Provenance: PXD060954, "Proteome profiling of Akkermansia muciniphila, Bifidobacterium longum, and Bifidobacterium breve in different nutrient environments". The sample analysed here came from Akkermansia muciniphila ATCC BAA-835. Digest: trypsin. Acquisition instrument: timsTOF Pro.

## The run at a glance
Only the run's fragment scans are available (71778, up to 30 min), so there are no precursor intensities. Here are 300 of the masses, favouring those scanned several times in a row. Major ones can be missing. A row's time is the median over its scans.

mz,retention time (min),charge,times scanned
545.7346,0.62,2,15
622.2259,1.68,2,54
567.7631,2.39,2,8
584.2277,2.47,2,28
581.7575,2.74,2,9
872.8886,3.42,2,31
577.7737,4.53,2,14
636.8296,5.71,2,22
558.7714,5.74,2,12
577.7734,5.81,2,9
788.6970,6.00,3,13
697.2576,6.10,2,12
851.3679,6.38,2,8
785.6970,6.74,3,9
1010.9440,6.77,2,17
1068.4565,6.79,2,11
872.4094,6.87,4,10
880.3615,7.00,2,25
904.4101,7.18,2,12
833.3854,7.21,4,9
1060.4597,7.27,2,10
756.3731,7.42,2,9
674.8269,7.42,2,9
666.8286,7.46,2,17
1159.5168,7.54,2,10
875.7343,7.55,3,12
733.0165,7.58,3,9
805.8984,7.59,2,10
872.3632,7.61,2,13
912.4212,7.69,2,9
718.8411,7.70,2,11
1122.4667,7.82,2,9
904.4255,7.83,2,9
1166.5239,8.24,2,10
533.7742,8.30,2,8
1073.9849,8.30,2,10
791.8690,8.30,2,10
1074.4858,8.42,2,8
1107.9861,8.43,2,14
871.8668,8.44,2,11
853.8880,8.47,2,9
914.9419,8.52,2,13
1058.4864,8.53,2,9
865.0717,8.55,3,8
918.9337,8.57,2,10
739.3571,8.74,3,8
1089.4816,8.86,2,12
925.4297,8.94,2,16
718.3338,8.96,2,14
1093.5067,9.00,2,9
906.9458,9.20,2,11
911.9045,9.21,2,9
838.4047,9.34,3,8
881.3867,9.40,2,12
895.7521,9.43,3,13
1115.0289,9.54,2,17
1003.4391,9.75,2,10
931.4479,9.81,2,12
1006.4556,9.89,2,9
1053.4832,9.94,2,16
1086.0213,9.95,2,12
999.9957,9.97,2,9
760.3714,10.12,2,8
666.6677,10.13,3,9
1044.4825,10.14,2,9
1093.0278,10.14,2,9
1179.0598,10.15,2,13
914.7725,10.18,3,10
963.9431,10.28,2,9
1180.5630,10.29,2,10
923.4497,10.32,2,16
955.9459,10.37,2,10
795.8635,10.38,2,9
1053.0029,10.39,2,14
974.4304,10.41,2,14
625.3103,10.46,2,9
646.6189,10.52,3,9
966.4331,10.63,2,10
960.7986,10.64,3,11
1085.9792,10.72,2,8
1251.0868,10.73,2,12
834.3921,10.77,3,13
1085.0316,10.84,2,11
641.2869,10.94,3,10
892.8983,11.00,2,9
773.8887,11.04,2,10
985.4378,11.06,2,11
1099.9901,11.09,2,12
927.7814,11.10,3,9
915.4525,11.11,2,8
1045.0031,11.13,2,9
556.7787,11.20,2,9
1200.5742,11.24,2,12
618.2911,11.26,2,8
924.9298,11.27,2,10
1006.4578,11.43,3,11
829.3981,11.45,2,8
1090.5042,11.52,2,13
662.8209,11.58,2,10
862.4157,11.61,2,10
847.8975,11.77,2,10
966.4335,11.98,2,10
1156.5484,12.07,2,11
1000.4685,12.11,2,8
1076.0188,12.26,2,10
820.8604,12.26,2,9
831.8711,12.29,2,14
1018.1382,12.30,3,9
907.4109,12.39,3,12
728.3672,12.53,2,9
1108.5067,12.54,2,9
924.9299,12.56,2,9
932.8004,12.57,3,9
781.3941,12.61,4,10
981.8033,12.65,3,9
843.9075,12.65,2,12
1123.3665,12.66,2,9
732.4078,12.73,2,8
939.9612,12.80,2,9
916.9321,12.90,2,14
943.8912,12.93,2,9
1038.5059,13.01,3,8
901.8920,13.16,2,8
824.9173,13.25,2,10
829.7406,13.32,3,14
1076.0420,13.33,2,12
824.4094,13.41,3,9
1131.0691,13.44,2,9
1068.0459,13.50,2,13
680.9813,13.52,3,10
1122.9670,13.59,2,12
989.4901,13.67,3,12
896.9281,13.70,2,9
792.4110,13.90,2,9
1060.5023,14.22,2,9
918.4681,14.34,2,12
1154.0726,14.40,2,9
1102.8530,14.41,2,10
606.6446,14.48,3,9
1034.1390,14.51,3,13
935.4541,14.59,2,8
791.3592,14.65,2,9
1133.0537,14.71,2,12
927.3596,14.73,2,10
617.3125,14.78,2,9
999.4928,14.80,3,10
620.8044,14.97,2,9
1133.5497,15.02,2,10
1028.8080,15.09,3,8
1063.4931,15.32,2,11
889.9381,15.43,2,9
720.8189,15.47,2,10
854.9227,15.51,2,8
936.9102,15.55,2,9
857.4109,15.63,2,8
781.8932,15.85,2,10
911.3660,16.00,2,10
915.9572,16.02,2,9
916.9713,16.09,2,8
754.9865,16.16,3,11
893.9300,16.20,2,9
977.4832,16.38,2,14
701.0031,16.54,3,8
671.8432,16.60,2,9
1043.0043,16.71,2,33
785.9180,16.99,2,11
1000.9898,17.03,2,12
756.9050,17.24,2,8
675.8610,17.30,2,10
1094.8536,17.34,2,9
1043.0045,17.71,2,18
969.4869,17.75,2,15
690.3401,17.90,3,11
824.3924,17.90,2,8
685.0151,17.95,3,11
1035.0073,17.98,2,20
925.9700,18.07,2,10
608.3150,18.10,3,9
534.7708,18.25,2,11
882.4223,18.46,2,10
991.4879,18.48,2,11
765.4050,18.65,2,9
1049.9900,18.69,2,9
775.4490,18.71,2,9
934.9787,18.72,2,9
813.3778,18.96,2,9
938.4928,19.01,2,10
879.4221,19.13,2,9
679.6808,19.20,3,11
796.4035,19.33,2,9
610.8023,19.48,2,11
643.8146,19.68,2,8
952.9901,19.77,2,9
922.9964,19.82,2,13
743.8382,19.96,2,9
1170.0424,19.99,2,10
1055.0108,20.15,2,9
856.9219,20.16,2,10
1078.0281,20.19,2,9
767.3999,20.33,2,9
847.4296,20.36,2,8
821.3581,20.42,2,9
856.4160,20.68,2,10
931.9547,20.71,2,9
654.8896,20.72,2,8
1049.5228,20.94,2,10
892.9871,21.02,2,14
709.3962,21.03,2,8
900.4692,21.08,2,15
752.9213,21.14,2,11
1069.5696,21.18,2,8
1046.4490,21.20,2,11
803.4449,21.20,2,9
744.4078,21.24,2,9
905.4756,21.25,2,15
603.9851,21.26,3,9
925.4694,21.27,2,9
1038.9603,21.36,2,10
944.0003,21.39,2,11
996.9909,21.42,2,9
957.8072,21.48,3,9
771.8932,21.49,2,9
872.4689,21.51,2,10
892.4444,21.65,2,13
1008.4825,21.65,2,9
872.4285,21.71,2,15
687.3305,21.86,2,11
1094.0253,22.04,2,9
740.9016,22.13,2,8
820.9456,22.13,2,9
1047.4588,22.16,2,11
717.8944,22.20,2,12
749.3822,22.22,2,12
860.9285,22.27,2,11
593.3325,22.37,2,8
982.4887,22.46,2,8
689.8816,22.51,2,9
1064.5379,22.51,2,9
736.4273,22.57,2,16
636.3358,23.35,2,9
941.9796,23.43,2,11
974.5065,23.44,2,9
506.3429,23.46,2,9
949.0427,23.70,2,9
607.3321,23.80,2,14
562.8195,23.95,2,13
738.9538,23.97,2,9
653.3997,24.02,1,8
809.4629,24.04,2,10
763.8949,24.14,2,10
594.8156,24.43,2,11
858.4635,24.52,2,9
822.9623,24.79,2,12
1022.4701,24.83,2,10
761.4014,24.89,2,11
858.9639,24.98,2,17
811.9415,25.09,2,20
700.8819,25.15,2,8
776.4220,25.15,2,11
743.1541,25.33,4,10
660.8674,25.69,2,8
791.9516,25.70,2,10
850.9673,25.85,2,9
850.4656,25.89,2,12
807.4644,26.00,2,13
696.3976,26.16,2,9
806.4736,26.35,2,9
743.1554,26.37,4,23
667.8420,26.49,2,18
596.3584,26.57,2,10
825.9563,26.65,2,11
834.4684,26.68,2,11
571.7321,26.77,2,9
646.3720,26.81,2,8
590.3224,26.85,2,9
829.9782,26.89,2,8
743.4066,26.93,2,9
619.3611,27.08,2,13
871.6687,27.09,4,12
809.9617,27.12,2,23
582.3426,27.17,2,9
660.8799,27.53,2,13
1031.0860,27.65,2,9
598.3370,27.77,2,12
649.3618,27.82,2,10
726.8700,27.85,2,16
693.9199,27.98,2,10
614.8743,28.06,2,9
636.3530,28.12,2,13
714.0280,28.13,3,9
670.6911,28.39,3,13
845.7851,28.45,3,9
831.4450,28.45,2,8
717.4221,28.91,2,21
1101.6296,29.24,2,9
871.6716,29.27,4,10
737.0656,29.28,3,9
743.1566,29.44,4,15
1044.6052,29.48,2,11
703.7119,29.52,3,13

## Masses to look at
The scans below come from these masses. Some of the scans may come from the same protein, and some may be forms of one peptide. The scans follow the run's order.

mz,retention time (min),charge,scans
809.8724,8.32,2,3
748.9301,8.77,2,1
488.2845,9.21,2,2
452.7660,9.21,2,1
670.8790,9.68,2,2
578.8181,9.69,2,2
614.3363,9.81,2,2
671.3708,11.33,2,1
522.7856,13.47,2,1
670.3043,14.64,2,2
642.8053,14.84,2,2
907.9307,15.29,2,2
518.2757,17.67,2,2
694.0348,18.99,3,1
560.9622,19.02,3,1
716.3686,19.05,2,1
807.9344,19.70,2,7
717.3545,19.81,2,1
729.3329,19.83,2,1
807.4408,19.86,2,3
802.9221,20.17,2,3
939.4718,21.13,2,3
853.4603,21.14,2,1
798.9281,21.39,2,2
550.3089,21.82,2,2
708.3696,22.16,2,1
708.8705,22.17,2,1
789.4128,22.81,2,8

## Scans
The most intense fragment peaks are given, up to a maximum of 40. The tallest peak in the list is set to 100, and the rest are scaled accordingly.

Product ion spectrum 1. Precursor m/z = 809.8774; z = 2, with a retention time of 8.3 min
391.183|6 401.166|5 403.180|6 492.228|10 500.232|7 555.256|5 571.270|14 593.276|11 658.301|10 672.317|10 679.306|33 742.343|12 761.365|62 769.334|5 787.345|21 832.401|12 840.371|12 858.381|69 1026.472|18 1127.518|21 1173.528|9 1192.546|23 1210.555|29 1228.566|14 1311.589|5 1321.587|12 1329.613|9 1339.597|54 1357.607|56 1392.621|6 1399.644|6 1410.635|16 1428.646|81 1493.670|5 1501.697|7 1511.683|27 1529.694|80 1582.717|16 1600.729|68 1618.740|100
Matched peaks: 1618.740 precursor+; 1428.646 b14+; 1529.694 b15+; 858.381 b8+; 761.365 y8+; 1357.607 b13+; 1339.597 b13-H2O+; 679.306 b13++; 1210.555 b12-H2O+; 1511.683 b15-H2O+; 1127.518 b11+; 787.345 b7+; 1026.472 b10+; 1410.635 b14-H2O+; 1228.566 b12+; 571.270 int PATTEA; 832.401 y9+; 840.371 b8-H2O+; 593.276 y6+; 658.301 b6+; 492.228 y5+; 1329.613 y13-H2O+; 1501.697 a15+; 500.232 int PATTE; 391.183 y4+; 403.180 int ATTE; 555.256 b11-H2O++; 401.166 b4+; 769.334 b7-H2O+
Proposed sequence: EAAEKEEAPATTEATA, probability 99%

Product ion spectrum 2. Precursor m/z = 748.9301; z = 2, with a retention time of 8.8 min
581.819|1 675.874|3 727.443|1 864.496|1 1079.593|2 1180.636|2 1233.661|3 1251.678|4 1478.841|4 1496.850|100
Matched peaks: 1496.850 precursor+; 1251.678 b12+; 675.874 b13++; 1233.661 b12-H2O+; 1079.593 b10+; 1180.636 b11+; 727.443 b7+; 581.819 b11-H2O++; 864.496 b8+
Proposed sequence: RLATATIHNTTAVK, probability 90%

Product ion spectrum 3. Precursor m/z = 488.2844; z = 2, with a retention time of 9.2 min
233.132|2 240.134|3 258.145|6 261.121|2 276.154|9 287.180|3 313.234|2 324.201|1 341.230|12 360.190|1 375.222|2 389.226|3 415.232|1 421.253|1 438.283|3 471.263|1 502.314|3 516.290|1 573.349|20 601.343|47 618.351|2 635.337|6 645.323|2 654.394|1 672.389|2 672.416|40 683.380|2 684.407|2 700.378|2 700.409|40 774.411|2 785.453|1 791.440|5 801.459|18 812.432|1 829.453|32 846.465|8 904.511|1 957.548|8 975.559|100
Matched peaks: 975.559 precursor+; 601.343 b5+; 700.409 b6+; 672.416 a6+; 829.453 b7+; 573.349 a5+; 801.459 a7+; 341.230 b3+; 276.154 y2+; 635.337 y5+; 258.145 y2-H2O+; 791.440 y6+; 438.283 b4+; 774.411 y6-NH3+; 375.222 y3+; 313.234 a3+; 261.121 int PY; 683.380 b6-NH3+; 904.511 y7+; 324.201 b3-NH3+; 360.190 int PYV; 516.290 int RPYV; 415.232 b7++; 421.253 b4-NH3+; 812.432 b7-NH3+
Proposed sequence: ALRPYVEK, probability 99%

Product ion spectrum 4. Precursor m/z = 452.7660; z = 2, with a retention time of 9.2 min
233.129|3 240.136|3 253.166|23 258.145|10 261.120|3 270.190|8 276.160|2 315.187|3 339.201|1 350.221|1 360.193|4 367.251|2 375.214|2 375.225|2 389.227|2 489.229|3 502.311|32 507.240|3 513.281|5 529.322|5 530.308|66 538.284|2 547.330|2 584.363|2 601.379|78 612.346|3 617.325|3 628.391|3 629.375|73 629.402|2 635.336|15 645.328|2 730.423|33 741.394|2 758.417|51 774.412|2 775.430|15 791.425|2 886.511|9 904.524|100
Relative to scan 3, the neutral mass is about 71.04 Da lighter. Recurring here: that scan's y2+, y3+ and y5+. Moved by the same mass: that scan's b3+ to 270.190 (b2+ here), b4+ to 367.251 (b3+ here), b5+ to 530.308 (b4+ here), b6+ to 629.375 (b5+ here), b7+ to 758.417 (b6+ here).
Matched peaks: 904.524 precursor+; 601.379 a5+; 629.375 b5+; 530.308 b4+; 758.417 b6+; 730.423 a6+; 502.311 a4+; 253.166 b2-NH3+; 635.336 y5+; 258.145 y2-H2O+; 270.190 b2+; 513.281 b4-NH3+; 360.193 int PYV; 617.325 y5-H2O+; 261.120 int PY; 612.346 b5-NH3+; 489.229 int PYVE; 315.187 b5++; 233.129 int PY-CO; 375.225 y3+; 276.160 y2+; 538.284 y4+; 367.251 b3+; 774.412 y6-NH3+; 741.394 b6-NH3+; 350.221 b3-NH3+
Proposed sequence: LRPYVEK, probability 99%

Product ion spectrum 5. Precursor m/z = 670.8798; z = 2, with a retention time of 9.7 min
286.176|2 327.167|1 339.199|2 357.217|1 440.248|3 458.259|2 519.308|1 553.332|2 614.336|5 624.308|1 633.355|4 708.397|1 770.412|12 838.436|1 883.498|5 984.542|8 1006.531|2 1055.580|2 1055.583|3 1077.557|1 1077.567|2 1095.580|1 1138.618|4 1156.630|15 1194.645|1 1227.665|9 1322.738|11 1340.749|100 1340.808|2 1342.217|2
Matched peaks: 1340.749 precursor+; 1156.630 y11+; 770.412 y7+; 1227.665 y12+; 984.542 y9+; 614.336 y12++; 883.498 y8+; 633.355 y6+; 1138.618 y11-H2O+; 1055.583 y10+; 440.248 b5-H2O+; 1077.567 b11-H2O+; 553.332 b6-H2O+; 286.176 b3+; 458.259 b5+; 339.199 b4-H2O+; 1006.531 b10-H2O+; 708.397 b7+; 1095.580 b11+; 519.308 y5+; 1194.645 b12+
Proposed sequence: LATATIHNTTAVK, probability 99%

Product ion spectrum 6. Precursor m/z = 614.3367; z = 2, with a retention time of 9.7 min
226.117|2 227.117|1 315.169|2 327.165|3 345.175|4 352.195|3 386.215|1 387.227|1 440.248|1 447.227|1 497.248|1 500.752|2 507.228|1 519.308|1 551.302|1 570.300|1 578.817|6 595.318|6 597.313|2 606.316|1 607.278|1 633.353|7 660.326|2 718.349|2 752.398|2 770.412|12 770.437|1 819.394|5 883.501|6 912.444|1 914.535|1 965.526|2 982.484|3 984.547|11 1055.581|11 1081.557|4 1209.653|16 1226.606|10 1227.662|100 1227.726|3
Against scan 5, the neutral mass is about 113.09 Da lighter. Recurring here: that scan's y5+, y6+, y7+, y8+, y9+ and y10+. Moved by the same mass: scan 5's b5+ to 345.175 (b4+ here), b7+ to 595.318 (b6+ here), b11+ to 982.484 (b10+ here), b12+ to 1081.557 (b11+ here).
Matched peaks: 1227.662 precursor+; 770.412 y7+; 984.547 y9+; 1055.581 y10+; 633.353 y6+; 578.817 y11++; 883.501 y8+; 595.318 b6+; 345.175 b4+; 1081.557 b11+; 327.165 b4-H2O+; 982.484 b10+; 352.195 int TIH; 752.398 y7-H2O+; 226.117 b3-H2O+; 440.248 b5-H2O+; 447.227 b9-H2O++; 519.308 y5+; 570.300 y11-NH3++
Proposed sequence: ATATIHNTTAVK, probability 99%

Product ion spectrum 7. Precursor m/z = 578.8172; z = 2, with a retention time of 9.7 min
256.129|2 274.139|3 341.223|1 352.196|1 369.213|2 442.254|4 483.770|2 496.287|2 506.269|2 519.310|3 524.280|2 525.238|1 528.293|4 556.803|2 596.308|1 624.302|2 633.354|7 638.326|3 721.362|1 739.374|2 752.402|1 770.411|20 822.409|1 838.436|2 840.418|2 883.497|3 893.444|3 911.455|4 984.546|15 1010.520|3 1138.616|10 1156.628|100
Relative to scan 6, this peptide measures about 71.04 Da lighter. Recurring here: that scan's y5+, y6+, y7+, y8+ and y9+. Shifted by that mass: scan 6's b4+ to 274.139 (b3+ here), b6+ to 524.280 (b5+ here), b10+ to 911.455 (b9+ here), b11+ to 1010.520 (b10+ here).
Matched peaks: 1156.628 precursor+; 770.411 y7+; 984.546 y9+; 633.354 y6+; 911.455 b9+; 528.293 y10++; 442.254 y8++; 274.139 b3+; 893.444 b9-H2O+; 519.310 y5+; 638.326 b6+; 1010.520 b10+; 883.497 y8+; 524.280 b5+; 483.770 y9-H2O++; 840.418 b8+; 739.374 b7+; 256.129 b3-H2O+; 496.287 a5+; 369.213 b4-H2O+; 506.269 b5-H2O+; 752.402 y7-H2O+; 352.196 int TIH; 822.409 b8-H2O+; 721.362 b7-H2O+
Proposed sequence: TATIHNTTAVK, probability 99%

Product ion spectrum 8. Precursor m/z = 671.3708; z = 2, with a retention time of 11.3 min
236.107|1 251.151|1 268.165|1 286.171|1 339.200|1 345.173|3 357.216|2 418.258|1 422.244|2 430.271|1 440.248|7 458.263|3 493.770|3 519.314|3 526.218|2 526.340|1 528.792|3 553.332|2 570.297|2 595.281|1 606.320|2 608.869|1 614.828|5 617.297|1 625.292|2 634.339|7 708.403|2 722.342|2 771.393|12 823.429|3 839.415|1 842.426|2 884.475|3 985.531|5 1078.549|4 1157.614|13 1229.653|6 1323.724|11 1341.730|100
Against scan 5, this peptide measures about 0.98 Da heavier. Recurring here: scan 5's b3+, b5+, b7+ and y5+. Moved by the same mass: scan 5's y6+ to 634.339, y7+ to 771.393, y8+ to 884.475, y9+ to 985.531, y11+ to 1157.614.
Matched peaks: 1341.730 precursor+; 1157.614 y11+; 771.393 y7+; 440.248 b5-H2O+; 634.339 y6+; 985.531 y9+; 614.828 y12++; 1078.549 b11-H2O+; 458.263 b5+; 345.173 int ATAT; 519.314 y5+; 528.792 y10++; 823.429 b8+; 884.475 y8+; 708.403 b7+; 357.216 b4+; 553.332 b6-H2O+; 570.297 y11-H2O++; 606.320 y12-NH3++; 268.165 b3-H2O+; 418.258 y4+; 339.200 b4-H2O+; 286.171 b3+
Proposed sequence: LATATIHN[Deamidated]TTAVK, probability 99%

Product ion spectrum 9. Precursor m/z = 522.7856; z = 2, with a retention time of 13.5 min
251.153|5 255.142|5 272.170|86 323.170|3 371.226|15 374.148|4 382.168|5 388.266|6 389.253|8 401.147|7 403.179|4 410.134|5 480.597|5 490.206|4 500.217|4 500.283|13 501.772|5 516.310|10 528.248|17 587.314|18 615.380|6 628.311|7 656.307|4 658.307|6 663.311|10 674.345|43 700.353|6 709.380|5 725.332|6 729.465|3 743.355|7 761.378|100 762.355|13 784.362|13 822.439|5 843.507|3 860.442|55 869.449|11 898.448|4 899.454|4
Matched peaks: 761.378 y7+; 272.170 y2+; 860.442 y8+; 674.345 y6+; 587.314 y5+; 371.226 b4+; 500.283 y4+; 743.355 y7-H2O+; 255.142 y2-NH3+; 403.179 int SSLD
Proposed sequence: ALVSSSLDPR, probability 99%

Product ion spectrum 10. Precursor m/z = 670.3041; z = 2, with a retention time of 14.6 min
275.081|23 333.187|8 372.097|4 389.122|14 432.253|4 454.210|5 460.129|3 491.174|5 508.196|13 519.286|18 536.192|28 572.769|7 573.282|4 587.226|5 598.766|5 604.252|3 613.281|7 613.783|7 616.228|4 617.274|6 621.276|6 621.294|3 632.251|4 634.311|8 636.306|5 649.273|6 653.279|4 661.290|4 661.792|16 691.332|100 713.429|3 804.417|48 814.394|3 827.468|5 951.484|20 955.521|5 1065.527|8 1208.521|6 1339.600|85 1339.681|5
Matched peaks: 691.332 y7+; 1339.600 precursor+; 804.417 y8+; 536.192 b4+; 275.081 b2+; 951.484 y9+; 519.286 y5+; 661.792 precursor-NH3++; 389.122 b3+; 508.196 a4+; 634.311 y6+; 333.187 y3+; 1065.527 y10+; 613.783 y11++ isotope; 613.281 y11++; 649.273 b5+; 621.276 a5+; 1208.521 y11-NH3+; 372.097 b3-NH3+; 632.251 b5-NH3+; 432.253 y4+
Proposed sequence: NC[Carbamidomethyl]NFLGDSVTGR, probability 99%

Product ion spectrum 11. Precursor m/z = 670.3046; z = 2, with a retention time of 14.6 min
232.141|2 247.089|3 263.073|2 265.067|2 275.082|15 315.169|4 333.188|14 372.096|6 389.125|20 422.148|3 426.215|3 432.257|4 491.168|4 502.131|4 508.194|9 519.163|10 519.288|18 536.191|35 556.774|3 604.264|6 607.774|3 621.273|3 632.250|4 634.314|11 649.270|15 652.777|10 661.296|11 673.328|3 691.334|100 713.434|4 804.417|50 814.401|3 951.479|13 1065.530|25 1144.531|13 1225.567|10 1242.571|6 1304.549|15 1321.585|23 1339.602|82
The same precursor as scan 10 and at about the same time. Recurring here: that scan's y3+, y4+, y5+, y6+, y7+, y8+, y9+ and y10+.
Matched peaks: 691.334 y7+; 1339.602 precursor+; 804.417 y8+; 536.191 b4+; 1065.530 y10+; 389.125 b3+; 519.288 y5+; 275.082 b2+; 649.270 b5+; 333.188 y3+; 951.479 y9+; 634.314 y6+; 661.296 precursor-H2O++; 1225.567 y11+; 519.163 b4-NH3+; 508.194 a4+; 372.096 b3-NH3+; 432.257 y4+; 632.250 b5-NH3+; 422.148 int C[Carbamidomethyl]NF; 673.328 y7-H2O+; 247.089 a2+; 232.141 y2+
Proposed sequence: NC[Carbamidomethyl]NFLGDSVTGR, probability 99%

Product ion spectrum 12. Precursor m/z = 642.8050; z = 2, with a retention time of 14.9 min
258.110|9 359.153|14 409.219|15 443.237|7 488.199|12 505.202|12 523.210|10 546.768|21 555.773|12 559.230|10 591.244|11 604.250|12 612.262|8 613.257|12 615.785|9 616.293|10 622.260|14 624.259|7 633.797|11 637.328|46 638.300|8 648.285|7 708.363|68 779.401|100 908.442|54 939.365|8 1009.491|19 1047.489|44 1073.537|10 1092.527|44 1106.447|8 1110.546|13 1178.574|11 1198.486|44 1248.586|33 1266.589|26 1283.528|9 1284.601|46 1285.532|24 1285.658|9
Matched peaks: 779.401 y7+; 708.363 y6+; 908.442 y8+; 637.328 y5+; 1284.601 precursor+; 1092.527 y10-H2O+; 546.768 y10-H2O++; 1009.491 y9+; 409.219 y3+; 359.153 b4-H2O+; 1110.546 y10+; 488.199 b5-H2O+; 555.773 y10++; 633.797 precursor-H2O++; 559.230 b6-H2O+; 258.110 b3-H2O+; 648.285 b7+
Proposed sequence: SSTTEAALDSFR, probability 99%

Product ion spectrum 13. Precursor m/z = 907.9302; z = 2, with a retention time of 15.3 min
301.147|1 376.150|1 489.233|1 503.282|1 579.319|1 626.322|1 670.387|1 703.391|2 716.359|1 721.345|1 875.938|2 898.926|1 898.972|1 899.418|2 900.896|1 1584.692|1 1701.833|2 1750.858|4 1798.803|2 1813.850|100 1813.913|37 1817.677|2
Matched peaks: no assignments
Proposed sequence: unidentified

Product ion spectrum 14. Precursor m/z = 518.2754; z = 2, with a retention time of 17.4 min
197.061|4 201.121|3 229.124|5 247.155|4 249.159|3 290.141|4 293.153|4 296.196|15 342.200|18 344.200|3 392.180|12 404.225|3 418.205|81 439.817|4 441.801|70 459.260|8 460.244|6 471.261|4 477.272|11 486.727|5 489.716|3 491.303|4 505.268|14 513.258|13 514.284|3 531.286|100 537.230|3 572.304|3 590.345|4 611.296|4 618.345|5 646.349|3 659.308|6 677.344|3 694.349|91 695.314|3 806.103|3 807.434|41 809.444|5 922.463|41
Matched peaks: 531.286 y5+; 694.349 y6+; 418.205 y4+; 807.434 y7+; 922.463 y8+; 342.200 b3+; 505.268 b4+; 392.180 int DLY; 477.272 a4+; 618.345 b5+; 290.141 y2+; 201.121 a2+; 404.225 y7++
Proposed sequence: LDLYLGADR, probability 99%

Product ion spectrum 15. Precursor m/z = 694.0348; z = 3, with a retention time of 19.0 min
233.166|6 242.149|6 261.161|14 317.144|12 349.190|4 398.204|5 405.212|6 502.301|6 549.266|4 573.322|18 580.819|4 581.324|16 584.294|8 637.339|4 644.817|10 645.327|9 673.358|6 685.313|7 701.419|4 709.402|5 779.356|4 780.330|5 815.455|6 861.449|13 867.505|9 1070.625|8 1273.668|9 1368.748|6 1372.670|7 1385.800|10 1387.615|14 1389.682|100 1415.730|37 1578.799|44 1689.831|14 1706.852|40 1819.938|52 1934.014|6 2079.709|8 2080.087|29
Matched peaks: 1819.938 y16+; 1578.799 y14+; 1706.852 y15+; 1415.730 y13+; 2080.087 precursor+; 573.322 y5+; 1689.831 y15-NH3+; 261.161 b2+; 1273.668 y11+; 242.149 int LQ; 502.301 b4+; 233.166 a2+; 405.212 int LQY; 1934.014 b17+; 815.455 y7+; 701.419 y6+; 637.339 y11++
Proposed sequence: FLLQYAASEELNKPDITK, probability 99%

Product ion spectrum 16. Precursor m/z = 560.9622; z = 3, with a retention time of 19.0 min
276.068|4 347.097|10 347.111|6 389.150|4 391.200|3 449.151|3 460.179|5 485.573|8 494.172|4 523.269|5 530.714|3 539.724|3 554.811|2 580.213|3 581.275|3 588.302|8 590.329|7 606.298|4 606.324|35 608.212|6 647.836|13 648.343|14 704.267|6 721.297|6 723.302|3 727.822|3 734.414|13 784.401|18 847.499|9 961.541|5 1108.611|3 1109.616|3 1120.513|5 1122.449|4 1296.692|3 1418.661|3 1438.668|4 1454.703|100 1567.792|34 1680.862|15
Matched peaks: 1454.703 y12+; 606.324 y5+; 1567.792 y13+; 784.401 y13++; 1680.862 precursor+; 648.343 y11++ isotope; 734.414 y6+; 647.836 y11++; 847.499 y7+; 485.573 y12+++; 590.329 y10++; 961.541 y8+; 523.269 y13+++; 389.150 int LC[Carbamidomethyl]D; 494.172 int C[Carbamidomethyl]DAF; 1109.616 y9+ isotope; 391.200 y3-NH3+; 1108.611 y9+; 554.811 y9++
Proposed sequence: LLC[Carbamidomethyl]DAFNLKPTNFK, probability 99%

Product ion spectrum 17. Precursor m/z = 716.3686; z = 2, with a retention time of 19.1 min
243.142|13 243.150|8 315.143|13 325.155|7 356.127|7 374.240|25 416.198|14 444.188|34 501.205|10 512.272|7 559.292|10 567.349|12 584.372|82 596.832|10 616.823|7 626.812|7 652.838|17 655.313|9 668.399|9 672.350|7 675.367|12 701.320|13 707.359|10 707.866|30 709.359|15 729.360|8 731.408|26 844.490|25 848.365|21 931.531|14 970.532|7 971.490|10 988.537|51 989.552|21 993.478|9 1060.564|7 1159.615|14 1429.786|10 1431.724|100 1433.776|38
Matched peaks: 1431.724 precursor+; 584.372 y5+; 988.537 y9+; 444.188 b4+; 707.866 precursor-NH3++; 731.408 y6+; 844.490 y7+; 374.240 y3+; 848.365 b8+; 931.531 y8+; 315.143 b3+; 243.142 y2-H2O+; 701.320 b7+; 567.349 y5-NH3+; 559.292 y10++; 501.205 b5+; 707.359 precursor-H2O++; 970.532 y9-H2O+
Proposed sequence: AGWEGSLM[Oxidation]PLINK, probability 99%

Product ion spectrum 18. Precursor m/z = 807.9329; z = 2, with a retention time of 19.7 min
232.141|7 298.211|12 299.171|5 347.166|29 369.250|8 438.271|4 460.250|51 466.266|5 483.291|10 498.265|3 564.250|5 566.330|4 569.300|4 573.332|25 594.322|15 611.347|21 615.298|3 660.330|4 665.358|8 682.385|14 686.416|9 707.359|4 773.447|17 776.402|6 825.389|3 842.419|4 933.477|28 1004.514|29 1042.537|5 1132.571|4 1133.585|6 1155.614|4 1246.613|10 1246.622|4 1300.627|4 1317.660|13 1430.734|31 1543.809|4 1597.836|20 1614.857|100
Matched peaks: 1614.857 precursor+; 460.250 y4+; 1430.734 y13+; 1004.514 y9+; 347.166 y3+; 933.477 y8+; 573.332 y5+; 611.347 b6+; 773.447 y7+; 594.322 b6-NH3+; 682.385 b7+; 1317.660 y12+; 298.211 b3+; 483.291 b5+; 686.416 y6+; 369.250 b4+; 665.358 b7-NH3+; 232.141 y2+; 466.266 b5-NH3+; 1042.537 b10+; 299.171 int LAN; 1246.622 y11+; 707.359 y13-NH3++; 842.419 b8+; 1300.627 y12-NH3+; 1132.571 y10+; 1155.614 b11+; 1543.809 y14+; 615.298 y11-NH3++; 825.389 b8-NH3+
Proposed sequence: ALLANQAC[Carbamidomethyl]SLILN[Deamidated]GR, probability 99%

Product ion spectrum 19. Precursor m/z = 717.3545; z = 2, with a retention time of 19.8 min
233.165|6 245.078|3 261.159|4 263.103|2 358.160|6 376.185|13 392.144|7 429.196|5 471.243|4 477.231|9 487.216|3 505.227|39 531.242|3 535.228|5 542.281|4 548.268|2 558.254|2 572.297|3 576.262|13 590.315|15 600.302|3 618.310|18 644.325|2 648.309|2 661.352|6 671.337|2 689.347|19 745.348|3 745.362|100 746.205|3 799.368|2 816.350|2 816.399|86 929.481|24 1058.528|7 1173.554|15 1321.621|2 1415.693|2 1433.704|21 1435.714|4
Matched peaks: 745.362 y6+; 816.399 y7+; 505.227 b4+; 929.481 y8+; 1433.704 precursor+; 689.347 b6+; 618.310 b5+; 1173.554 y10+; 590.315 a5+; 376.185 b3+; 477.231 a4+; 392.144 int FDE; 1058.528 y9+; 233.165 a2+; 661.352 a6+; 358.160 int DEI; 535.228 y4+; 429.196 int DEIA; 261.159 b2+; 487.216 b4-H2O+; 245.078 int DE; 600.302 b5-H2O+; 671.337 b6-H2O+; 263.103 int FD; 648.309 y5+; 799.368 y7-NH3+
Proposed sequence: LFDEIAPLC[Carbamidomethyl]AER, probability 99%

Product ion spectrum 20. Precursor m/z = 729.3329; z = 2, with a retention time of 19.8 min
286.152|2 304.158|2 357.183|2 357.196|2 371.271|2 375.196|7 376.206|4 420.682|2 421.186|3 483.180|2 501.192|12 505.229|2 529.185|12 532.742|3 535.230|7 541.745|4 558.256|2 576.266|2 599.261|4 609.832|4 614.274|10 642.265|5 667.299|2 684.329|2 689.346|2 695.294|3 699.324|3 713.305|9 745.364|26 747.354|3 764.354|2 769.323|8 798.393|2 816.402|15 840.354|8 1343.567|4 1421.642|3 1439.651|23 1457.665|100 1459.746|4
Relative to scan 19, this peptide measures about 23.96 Da heavier. The peaks in common include scan 19's y4+, y6+ and y7+. Shifted by that mass: scan 19's b4+ to 529.185, b5+ to 642.265, b6+ to 713.305.
Matched peaks: 1457.665 precursor+; 745.364 y6+; 816.402 y7+; 529.185 b4+; 501.192 a4+; 614.274 a5+; 713.305 b6+; 535.230 y4+; 375.196 y3+; 642.265 b5+; 599.261 y10++; 695.294 b6-H2O+; 798.393 y7-H2O+; 286.152 y2-H2O+; 357.183 y3-H2O+; 304.158 y2+
Proposed sequence: LFDEIAPLC[Carbamidomethyl]AER with an aluminium ion in place of three protons (+23.958 Da) (unlocalised), probability 90%

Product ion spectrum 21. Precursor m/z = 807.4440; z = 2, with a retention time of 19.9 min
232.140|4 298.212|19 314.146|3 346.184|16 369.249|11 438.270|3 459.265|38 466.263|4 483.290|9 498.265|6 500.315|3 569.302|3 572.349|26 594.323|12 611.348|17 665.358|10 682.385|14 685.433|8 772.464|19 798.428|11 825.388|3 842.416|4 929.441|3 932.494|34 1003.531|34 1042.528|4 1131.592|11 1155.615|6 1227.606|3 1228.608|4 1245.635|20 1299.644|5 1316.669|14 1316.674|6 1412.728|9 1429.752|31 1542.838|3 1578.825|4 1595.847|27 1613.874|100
Relative to scan 18, the neutral mass is about 0.98 Da lighter. The peaks in common include that scan's b4+, b5+, b6+, b7+, b8+, b10+, b11+ and y2+. Moved by the same mass: that scan's y3+ to 346.184, y4+ to 459.265, y5+ to 572.349, y6+ to 685.433, y7+ to 772.464.
Matched peaks: 1613.874 precursor+; 459.265 y4+; 932.494 y8+; 1003.531 y9+; 1429.752 y13+; 572.349 y5+; 1245.635 y11+; 772.464 y7+; 298.212 b3+; 611.348 b6+; 346.184 y3+; 682.385 b7+; 594.323 b6-NH3+; 798.428 precursor-H2O++; 1131.592 y10+; 369.249 b4+; 665.358 b7-NH3+; 1412.728 y13-NH3+; 483.290 b5+; 685.433 y6+; 1316.674 y12+; 1155.615 b11+; 1299.644 y12-NH3+; 232.140 y2+; 1228.608 y11-NH3+; 1042.528 b10+; 466.263 b5-NH3+; 842.416 b8+; 1542.838 y14+; 314.146 int ANQ; 929.441 b9+; 825.388 b8-NH3+
Proposed sequence: ALLANQAC[Carbamidomethyl]SLILNGR, probability 99%

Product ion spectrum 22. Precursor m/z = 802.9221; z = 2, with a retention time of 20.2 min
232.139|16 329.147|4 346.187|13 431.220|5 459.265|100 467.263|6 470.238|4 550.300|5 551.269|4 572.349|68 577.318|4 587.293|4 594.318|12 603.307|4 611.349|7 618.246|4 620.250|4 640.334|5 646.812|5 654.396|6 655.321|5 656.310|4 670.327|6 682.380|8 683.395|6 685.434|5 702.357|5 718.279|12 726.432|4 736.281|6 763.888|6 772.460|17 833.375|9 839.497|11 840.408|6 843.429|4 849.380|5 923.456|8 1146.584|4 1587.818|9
Relative to scan 21, the neutral mass is about 9.04 Da lighter. The peaks in common include scan 21's b6+, b7+, y2+, y3+, y4+, y5+, y6+ and y7+. Shifted by that mass: scan 21's b8+ to 833.375, b11+ to 1146.584, y8+ to 923.456.
Matched peaks: 459.265 y4+; 572.349 y5+; 772.460 y7+; 232.139 y2+; 346.187 y3+; 594.318 b6-NH3+; 833.375 b8+; 682.380 b7+; 923.456 y8+; 611.349 b6+; 685.434 y6+; 702.357 y13-NH3++; 1146.584 b11+
Proposed sequence: ALLANQAC[Trioxidation]SLILNGR, probability 90%

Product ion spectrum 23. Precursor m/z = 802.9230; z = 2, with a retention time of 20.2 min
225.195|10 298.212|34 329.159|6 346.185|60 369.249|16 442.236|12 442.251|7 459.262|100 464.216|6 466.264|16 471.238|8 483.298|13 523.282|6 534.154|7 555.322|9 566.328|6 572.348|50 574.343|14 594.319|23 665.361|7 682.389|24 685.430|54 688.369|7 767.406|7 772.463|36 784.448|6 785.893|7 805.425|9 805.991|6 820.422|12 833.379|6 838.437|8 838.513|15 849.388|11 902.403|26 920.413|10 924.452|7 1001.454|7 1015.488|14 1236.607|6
The same precursor as scan 22 and at about the same time. The peaks in common include scan 22's b7+, b8+, y3+, y4+, y5+, y6+ and y7+.
Matched peaks: 459.262 y4+; 346.185 y3+; 685.430 y6+; 572.348 y5+; 772.463 y7+; 298.212 b3+; 902.403 b9-H2O+; 682.389 b7+; 594.319 b6-NH3+; 466.264 b5-NH3+; 369.249 b4+; 1015.488 b10-H2O+; 483.298 b5+; 442.236 y4-NH3+; 920.413 b9+; 555.322 y5-NH3+; 665.361 b7-NH3+; 767.406 y14++; 1236.607 y11+; 833.379 b8+; 329.159 y3-NH3+
Proposed sequence: ALLANQAC[Trioxidation]SLILNGR, probability 90%

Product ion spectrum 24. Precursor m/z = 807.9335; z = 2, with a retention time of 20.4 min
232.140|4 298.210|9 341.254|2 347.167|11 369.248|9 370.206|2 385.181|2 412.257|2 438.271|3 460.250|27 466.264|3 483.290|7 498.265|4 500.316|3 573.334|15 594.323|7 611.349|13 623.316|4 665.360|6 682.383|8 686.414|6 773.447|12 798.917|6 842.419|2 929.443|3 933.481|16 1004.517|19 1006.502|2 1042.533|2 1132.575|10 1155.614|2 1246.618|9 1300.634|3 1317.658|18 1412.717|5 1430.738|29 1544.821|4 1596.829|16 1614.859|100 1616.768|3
The same precursor as scan 18. The peaks in common include that scan's y6+, y7+, y8+, y9+, y10+, y11+, y12+ and y13+.
Matched peaks: 1614.859 precursor+; 1430.738 y13+; 460.250 y4+; 1004.517 y9+; 1317.658 y12+; 933.481 y8+; 573.334 y5+; 611.349 b6+; 773.447 y7+; 347.167 y3+; 1132.575 y10+; 1246.618 y11+; 369.248 b4+; 298.210 b3+; 682.383 b7+; 594.323 b6-NH3+; 483.290 b5+; 665.360 b7-NH3+; 686.414 y6+; 1412.717 y13-H2O+; 232.140 y2+; 1300.634 y12-NH3+; 466.264 b5-NH3+; 929.443 b9+; 385.181 int ANQA; 1155.614 b11+; 1042.533 b10+; 341.254 a4+; 842.419 b8+; 412.257 int LLAN
Proposed sequence: ALLANQAC[Carbamidomethyl]SLILN[Deamidated]GR, probability 99%

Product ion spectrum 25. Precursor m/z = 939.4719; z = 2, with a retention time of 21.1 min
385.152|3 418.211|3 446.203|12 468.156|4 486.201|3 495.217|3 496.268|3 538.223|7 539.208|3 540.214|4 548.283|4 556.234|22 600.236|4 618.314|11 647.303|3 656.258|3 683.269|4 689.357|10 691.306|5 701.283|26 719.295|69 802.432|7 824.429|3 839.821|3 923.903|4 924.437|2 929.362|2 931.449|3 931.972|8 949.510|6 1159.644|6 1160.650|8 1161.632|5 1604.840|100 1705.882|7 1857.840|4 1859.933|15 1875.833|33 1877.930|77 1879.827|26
Matched peaks: 1604.840 y15+; 1877.930 precursor+; 719.295 b7+; 701.283 b7-H2O+; 556.234 b6+; 446.203 int PNAY; 618.314 y6+; 689.357 y7+; 1160.650 y11+ isotope; 538.223 b6-H2O+; 802.432 y8+; 1705.882 y16+; 949.510 y9+; 1159.644 y11+; 691.306 a7+; 539.208 b6-NH3+
Proposed sequence: DGTPNAYPLFLAAQNASK, probability 90%

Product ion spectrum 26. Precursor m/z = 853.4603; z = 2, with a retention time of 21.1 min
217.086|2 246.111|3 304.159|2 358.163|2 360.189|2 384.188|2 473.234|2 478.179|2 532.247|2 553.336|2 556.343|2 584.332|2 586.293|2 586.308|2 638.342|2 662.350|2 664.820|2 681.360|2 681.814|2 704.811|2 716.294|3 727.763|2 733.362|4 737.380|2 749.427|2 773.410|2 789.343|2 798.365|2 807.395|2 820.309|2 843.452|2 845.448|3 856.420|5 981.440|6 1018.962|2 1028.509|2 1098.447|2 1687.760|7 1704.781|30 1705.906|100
Matched peaks: 1705.906 precursor+; 807.395 y6+; 586.308 b6+; 304.159 y2+; 384.188 b4-H2O+; 737.380 y13-NH3++; 473.234 b5+
Proposed sequence: KSDAAISLIDFQLER, probability 90%

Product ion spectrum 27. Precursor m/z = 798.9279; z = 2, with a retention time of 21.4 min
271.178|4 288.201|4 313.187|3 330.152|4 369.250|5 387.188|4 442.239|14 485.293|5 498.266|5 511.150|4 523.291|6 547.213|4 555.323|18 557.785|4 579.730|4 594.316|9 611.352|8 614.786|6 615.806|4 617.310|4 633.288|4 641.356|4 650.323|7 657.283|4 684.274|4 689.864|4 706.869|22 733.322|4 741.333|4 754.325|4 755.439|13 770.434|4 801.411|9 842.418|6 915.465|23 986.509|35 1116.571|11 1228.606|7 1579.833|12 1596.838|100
Against scan 21, the neutral mass is about 17.03 Da lighter. Recurring here: scan 21's b4+, b6+ and b8+. Moved by the same mass: that scan's y4+ to 442.239, y5+ to 555.323, y7+ to 755.439, y8+ to 915.465, y9+ to 986.509.
Matched peaks: 1596.838 precursor+; 986.509 y9+; 915.465 y8+; 706.869 y13++; 555.323 y5+; 442.239 y4+; 755.439 y7+; 594.316 b6-NH3+; 611.352 b6+; 650.323 y12++; 1228.606 y11+; 842.418 b8+; 369.250 b4+; 557.785 y10++
Proposed sequence: ALLANQAC[Carbamidomethyl]SLILN[Ammonia-loss]GR, probability 70%

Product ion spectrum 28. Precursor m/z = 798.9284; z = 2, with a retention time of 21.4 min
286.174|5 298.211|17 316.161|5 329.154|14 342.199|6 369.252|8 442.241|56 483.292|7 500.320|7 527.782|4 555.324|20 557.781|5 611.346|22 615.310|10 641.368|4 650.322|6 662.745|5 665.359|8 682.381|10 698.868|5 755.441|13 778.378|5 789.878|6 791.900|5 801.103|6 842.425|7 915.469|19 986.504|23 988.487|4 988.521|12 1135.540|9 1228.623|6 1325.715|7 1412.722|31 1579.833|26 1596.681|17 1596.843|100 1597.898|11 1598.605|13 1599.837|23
Compared with scan 21, this peptide measures about 17.03 Da lighter. Shared peaks include that scan's b3+, b4+, b5+, b6+, b7+ and b8+. Moved by the same mass: that scan's y3+ to 329.154, y4+ to 442.241, y5+ to 555.324, y7+ to 755.441, y8+ to 915.469.
Matched peaks: 1596.843 precursor+; 442.241 y4+; 1412.722 y13+; 986.504 y9+; 611.346 b6+; 555.324 y5+; 915.469 y8+; 298.211 b3+; 329.154 y3+; 755.441 y7+; 682.381 b7+; 665.359 b7-NH3+; 369.252 b4+; 842.425 b8+; 483.292 b5+; 650.322 y12++; 1228.623 y11+; 557.781 y10++
Proposed sequence: ALLANQAC[Carbamidomethyl]SLILN[Ammonia-loss]GR, probability 70%

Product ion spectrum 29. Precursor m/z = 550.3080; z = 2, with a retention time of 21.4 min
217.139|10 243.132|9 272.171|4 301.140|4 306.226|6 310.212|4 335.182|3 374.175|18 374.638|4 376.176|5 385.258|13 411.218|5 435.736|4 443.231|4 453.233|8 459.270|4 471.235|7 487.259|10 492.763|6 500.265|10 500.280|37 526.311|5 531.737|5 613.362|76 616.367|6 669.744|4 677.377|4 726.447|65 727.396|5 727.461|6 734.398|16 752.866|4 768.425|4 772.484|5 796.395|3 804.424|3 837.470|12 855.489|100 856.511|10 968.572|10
Matched peaks: 855.489 y7+; 613.362 y5+; 726.447 y6+; 500.280 y4+; 374.175 b3+; 385.258 y3+; 837.470 y7-H2O+; 487.259 b4+; 217.139 a2+; 968.572 y8+; 243.132 int IE; 272.171 y2+
Proposed sequence: MIEIIDLPR, probability 90%

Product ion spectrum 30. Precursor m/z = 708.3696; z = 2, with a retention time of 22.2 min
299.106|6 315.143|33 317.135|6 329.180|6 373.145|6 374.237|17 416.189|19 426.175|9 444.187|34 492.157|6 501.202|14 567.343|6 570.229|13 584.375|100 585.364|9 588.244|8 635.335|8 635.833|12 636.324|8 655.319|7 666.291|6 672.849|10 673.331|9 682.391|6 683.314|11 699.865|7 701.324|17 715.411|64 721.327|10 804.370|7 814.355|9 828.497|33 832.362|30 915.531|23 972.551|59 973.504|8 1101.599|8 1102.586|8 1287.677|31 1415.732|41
Relative to scan 17, this peptide measures about 16.00 Da lighter. Shared peaks include scan 17's b3+, b4+, b5+, b7+, y3+ and y5+. Shifted by that mass: scan 17's b8+ to 832.362, y6+ to 715.411, y7+ to 828.497, y8+ to 915.531, y9+ to 972.551.
Matched peaks: 584.375 y5+; 715.411 y6+; 972.551 y9+; 1415.732 precursor+; 444.187 b4+; 315.143 b3+; 828.497 y7+; 1287.677 y11+; 832.362 b8+; 915.531 y8+; 416.189 a4+; 701.324 b7+; 374.237 y3+; 501.202 b5+; 570.229 b6-H2O+; 635.833 y11-NH3++; 683.314 b7-H2O+; 672.849 y12++; 814.355 b8-H2O+; 673.331 a7+; 426.175 b4-H2O+; 588.244 b6+; 1101.599 y10+; 635.335 y11-H2O++; 804.370 a8+; 567.343 y5-NH3+
Proposed sequence: AGWEGSLMPLINK, probability 99%

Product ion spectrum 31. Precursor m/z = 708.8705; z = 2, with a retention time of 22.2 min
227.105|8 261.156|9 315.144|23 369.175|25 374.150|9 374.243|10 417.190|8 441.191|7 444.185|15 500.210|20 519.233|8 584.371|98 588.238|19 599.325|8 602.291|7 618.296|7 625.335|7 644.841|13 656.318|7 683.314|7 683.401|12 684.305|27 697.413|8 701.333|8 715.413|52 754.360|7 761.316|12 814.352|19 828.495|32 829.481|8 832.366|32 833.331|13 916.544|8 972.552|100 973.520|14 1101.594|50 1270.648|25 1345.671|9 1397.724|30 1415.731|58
Matched peaks: 972.552 y9+; 584.371 y5+; 1415.731 precursor+; 715.413 y6+; 1101.594 y10+; 828.495 y7+; 832.366 b8+; 1270.648 y11-NH3+; 315.144 b3+; 814.352 b8-H2O+; 588.238 b6+; 444.185 b4+; 374.243 y3+; 261.156 y2+; 701.333 b7+; 683.314 b7-H2O+
Proposed sequence: AGWEGSLMPLINK via the M+1 peak, probability 99%

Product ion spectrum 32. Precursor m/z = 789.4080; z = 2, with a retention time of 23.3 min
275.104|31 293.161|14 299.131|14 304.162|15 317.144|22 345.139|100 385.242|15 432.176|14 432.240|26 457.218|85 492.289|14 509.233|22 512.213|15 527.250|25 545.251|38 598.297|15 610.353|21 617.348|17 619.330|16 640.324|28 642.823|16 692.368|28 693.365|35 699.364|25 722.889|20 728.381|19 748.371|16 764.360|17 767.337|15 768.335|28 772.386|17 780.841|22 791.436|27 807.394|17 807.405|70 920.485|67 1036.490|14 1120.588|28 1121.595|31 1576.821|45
Against scan 26, the neutral mass is about 128.10 Da lighter. Shared peaks include scan 26's y2+ and y6+. Shifted by that mass: that scan's b5+ to 345.139 (b4+ here).
Matched peaks: 345.139 b4+; 920.485 y7+; 545.251 b6+; 1121.595 y9+ isotope; 640.324 b7-H2O+; 692.368 y5+; 1120.588 y9+; 527.250 b6-H2O+; 317.144 a4+; 807.394 y6+; 617.348 y10++; 304.162 y2+; 385.242 int AISL
Proposed sequence: SDAAISLIDFQLER, probability 99%

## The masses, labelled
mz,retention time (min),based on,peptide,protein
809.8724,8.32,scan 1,EAAEKEEAPATTEATA,rplQ
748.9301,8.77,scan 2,RLATATIHNTTAVK,rplQ
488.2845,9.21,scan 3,ALRPYVEK,rplQ
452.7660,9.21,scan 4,LRPYVEK,rplQ
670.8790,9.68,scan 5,LATATIHNTTAVK,rplQ
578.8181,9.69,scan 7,TATIHNTTAVK,rplQ
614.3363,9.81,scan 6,ATATIHNTTAVK,rplQ
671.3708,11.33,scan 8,LATATIHN[Deamidated]TTAVK,rplQ
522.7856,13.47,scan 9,ALVSSSLDPR,"DNA polymerase III, delta subunit (B2UQA9)"
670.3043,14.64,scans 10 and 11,NC[Carbamidomethyl]NFLGDSVTGR,"DNA polymerase III, delta subunit (B2UQA9)"
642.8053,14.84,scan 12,SSTTEAALDSFR,"DNA polymerase III, delta subunit (B2UQA9)"
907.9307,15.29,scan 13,not assigned,-
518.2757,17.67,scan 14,LDLYLGADR,"DNA polymerase III, delta subunit (B2UQA9)"
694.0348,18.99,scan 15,FLLQYAASEELNKPDITK,"DNA polymerase III, delta subunit (B2UQA9)"
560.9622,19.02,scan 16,LLC[Carbamidomethyl]DAFNLKPTNFK,"DNA polymerase III, delta subunit (B2UQA9)"
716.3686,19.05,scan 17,AGWEGSLM[Oxidation]PLINK,"DNA polymerase III, delta subunit (B2UQA9)"
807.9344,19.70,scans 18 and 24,ALLANQAC[Carbamidomethyl]SLILN[Deamidated]GR,rplQ
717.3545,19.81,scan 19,LFDEIAPLC[Carbamidomethyl]AER,rplQ
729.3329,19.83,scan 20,LFDEIAPLC[Carbamidomethyl]AER with an aluminium ion in place of three protons (+23.958 Da); the site is not settled,rplQ
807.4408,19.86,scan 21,ALLANQAC[Carbamidomethyl]SLILNGR,rplQ
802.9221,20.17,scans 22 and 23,ALLANQAC[Trioxidation]SLILNGR,rplQ
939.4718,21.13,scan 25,DGTPNAYPLFLAAQNASK,"DNA polymerase III, delta subunit (B2UQA9)"
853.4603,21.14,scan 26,KSDAAISLIDFQLER,"DNA polymerase III, delta subunit (B2UQA9)"
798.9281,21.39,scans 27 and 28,ALLANQAC[Carbamidomethyl]SLILN[Ammonia-loss]GR (uncertain),"rplQ, if the peptide is right"
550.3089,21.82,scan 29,MIEIIDLPR,rplQ
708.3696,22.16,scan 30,AGWEGSLMPLINK,"DNA polymerase III, delta subunit (B2UQA9)"
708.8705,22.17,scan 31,AGWEGSLMPLINK via the M+1 peak,"DNA polymerase III, delta subunit (B2UQA9)"
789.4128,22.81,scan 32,SDAAISLIDFQLER,"DNA polymerase III, delta subunit (B2UQA9)"

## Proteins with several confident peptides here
- Scans 1, 2, 3, 4, 5, 6, 7, 8, 18, 19, 20, 21, 22, 23, 24 and 29: 10 peptides of Large ribosomal subunit protein bL17 (rplQ, B2UL54). These scans cover residues 19-33, 43-50, 64-77, 79-90 and 112-136 of its 136 residues. Scans 27 and 28 may belong here too.
- Scans 9, 10, 11, 12, 14, 15, 16, 17, 25, 26, 30, 31 and 32: 10 peptides of DNA polymerase III, delta subunit (Amuc_0811, B2UQA9). These scans cover residues 101-124, 153-183, 218-226, 257-271, 295-308, 330-347 and 366-375 of its 387 residues.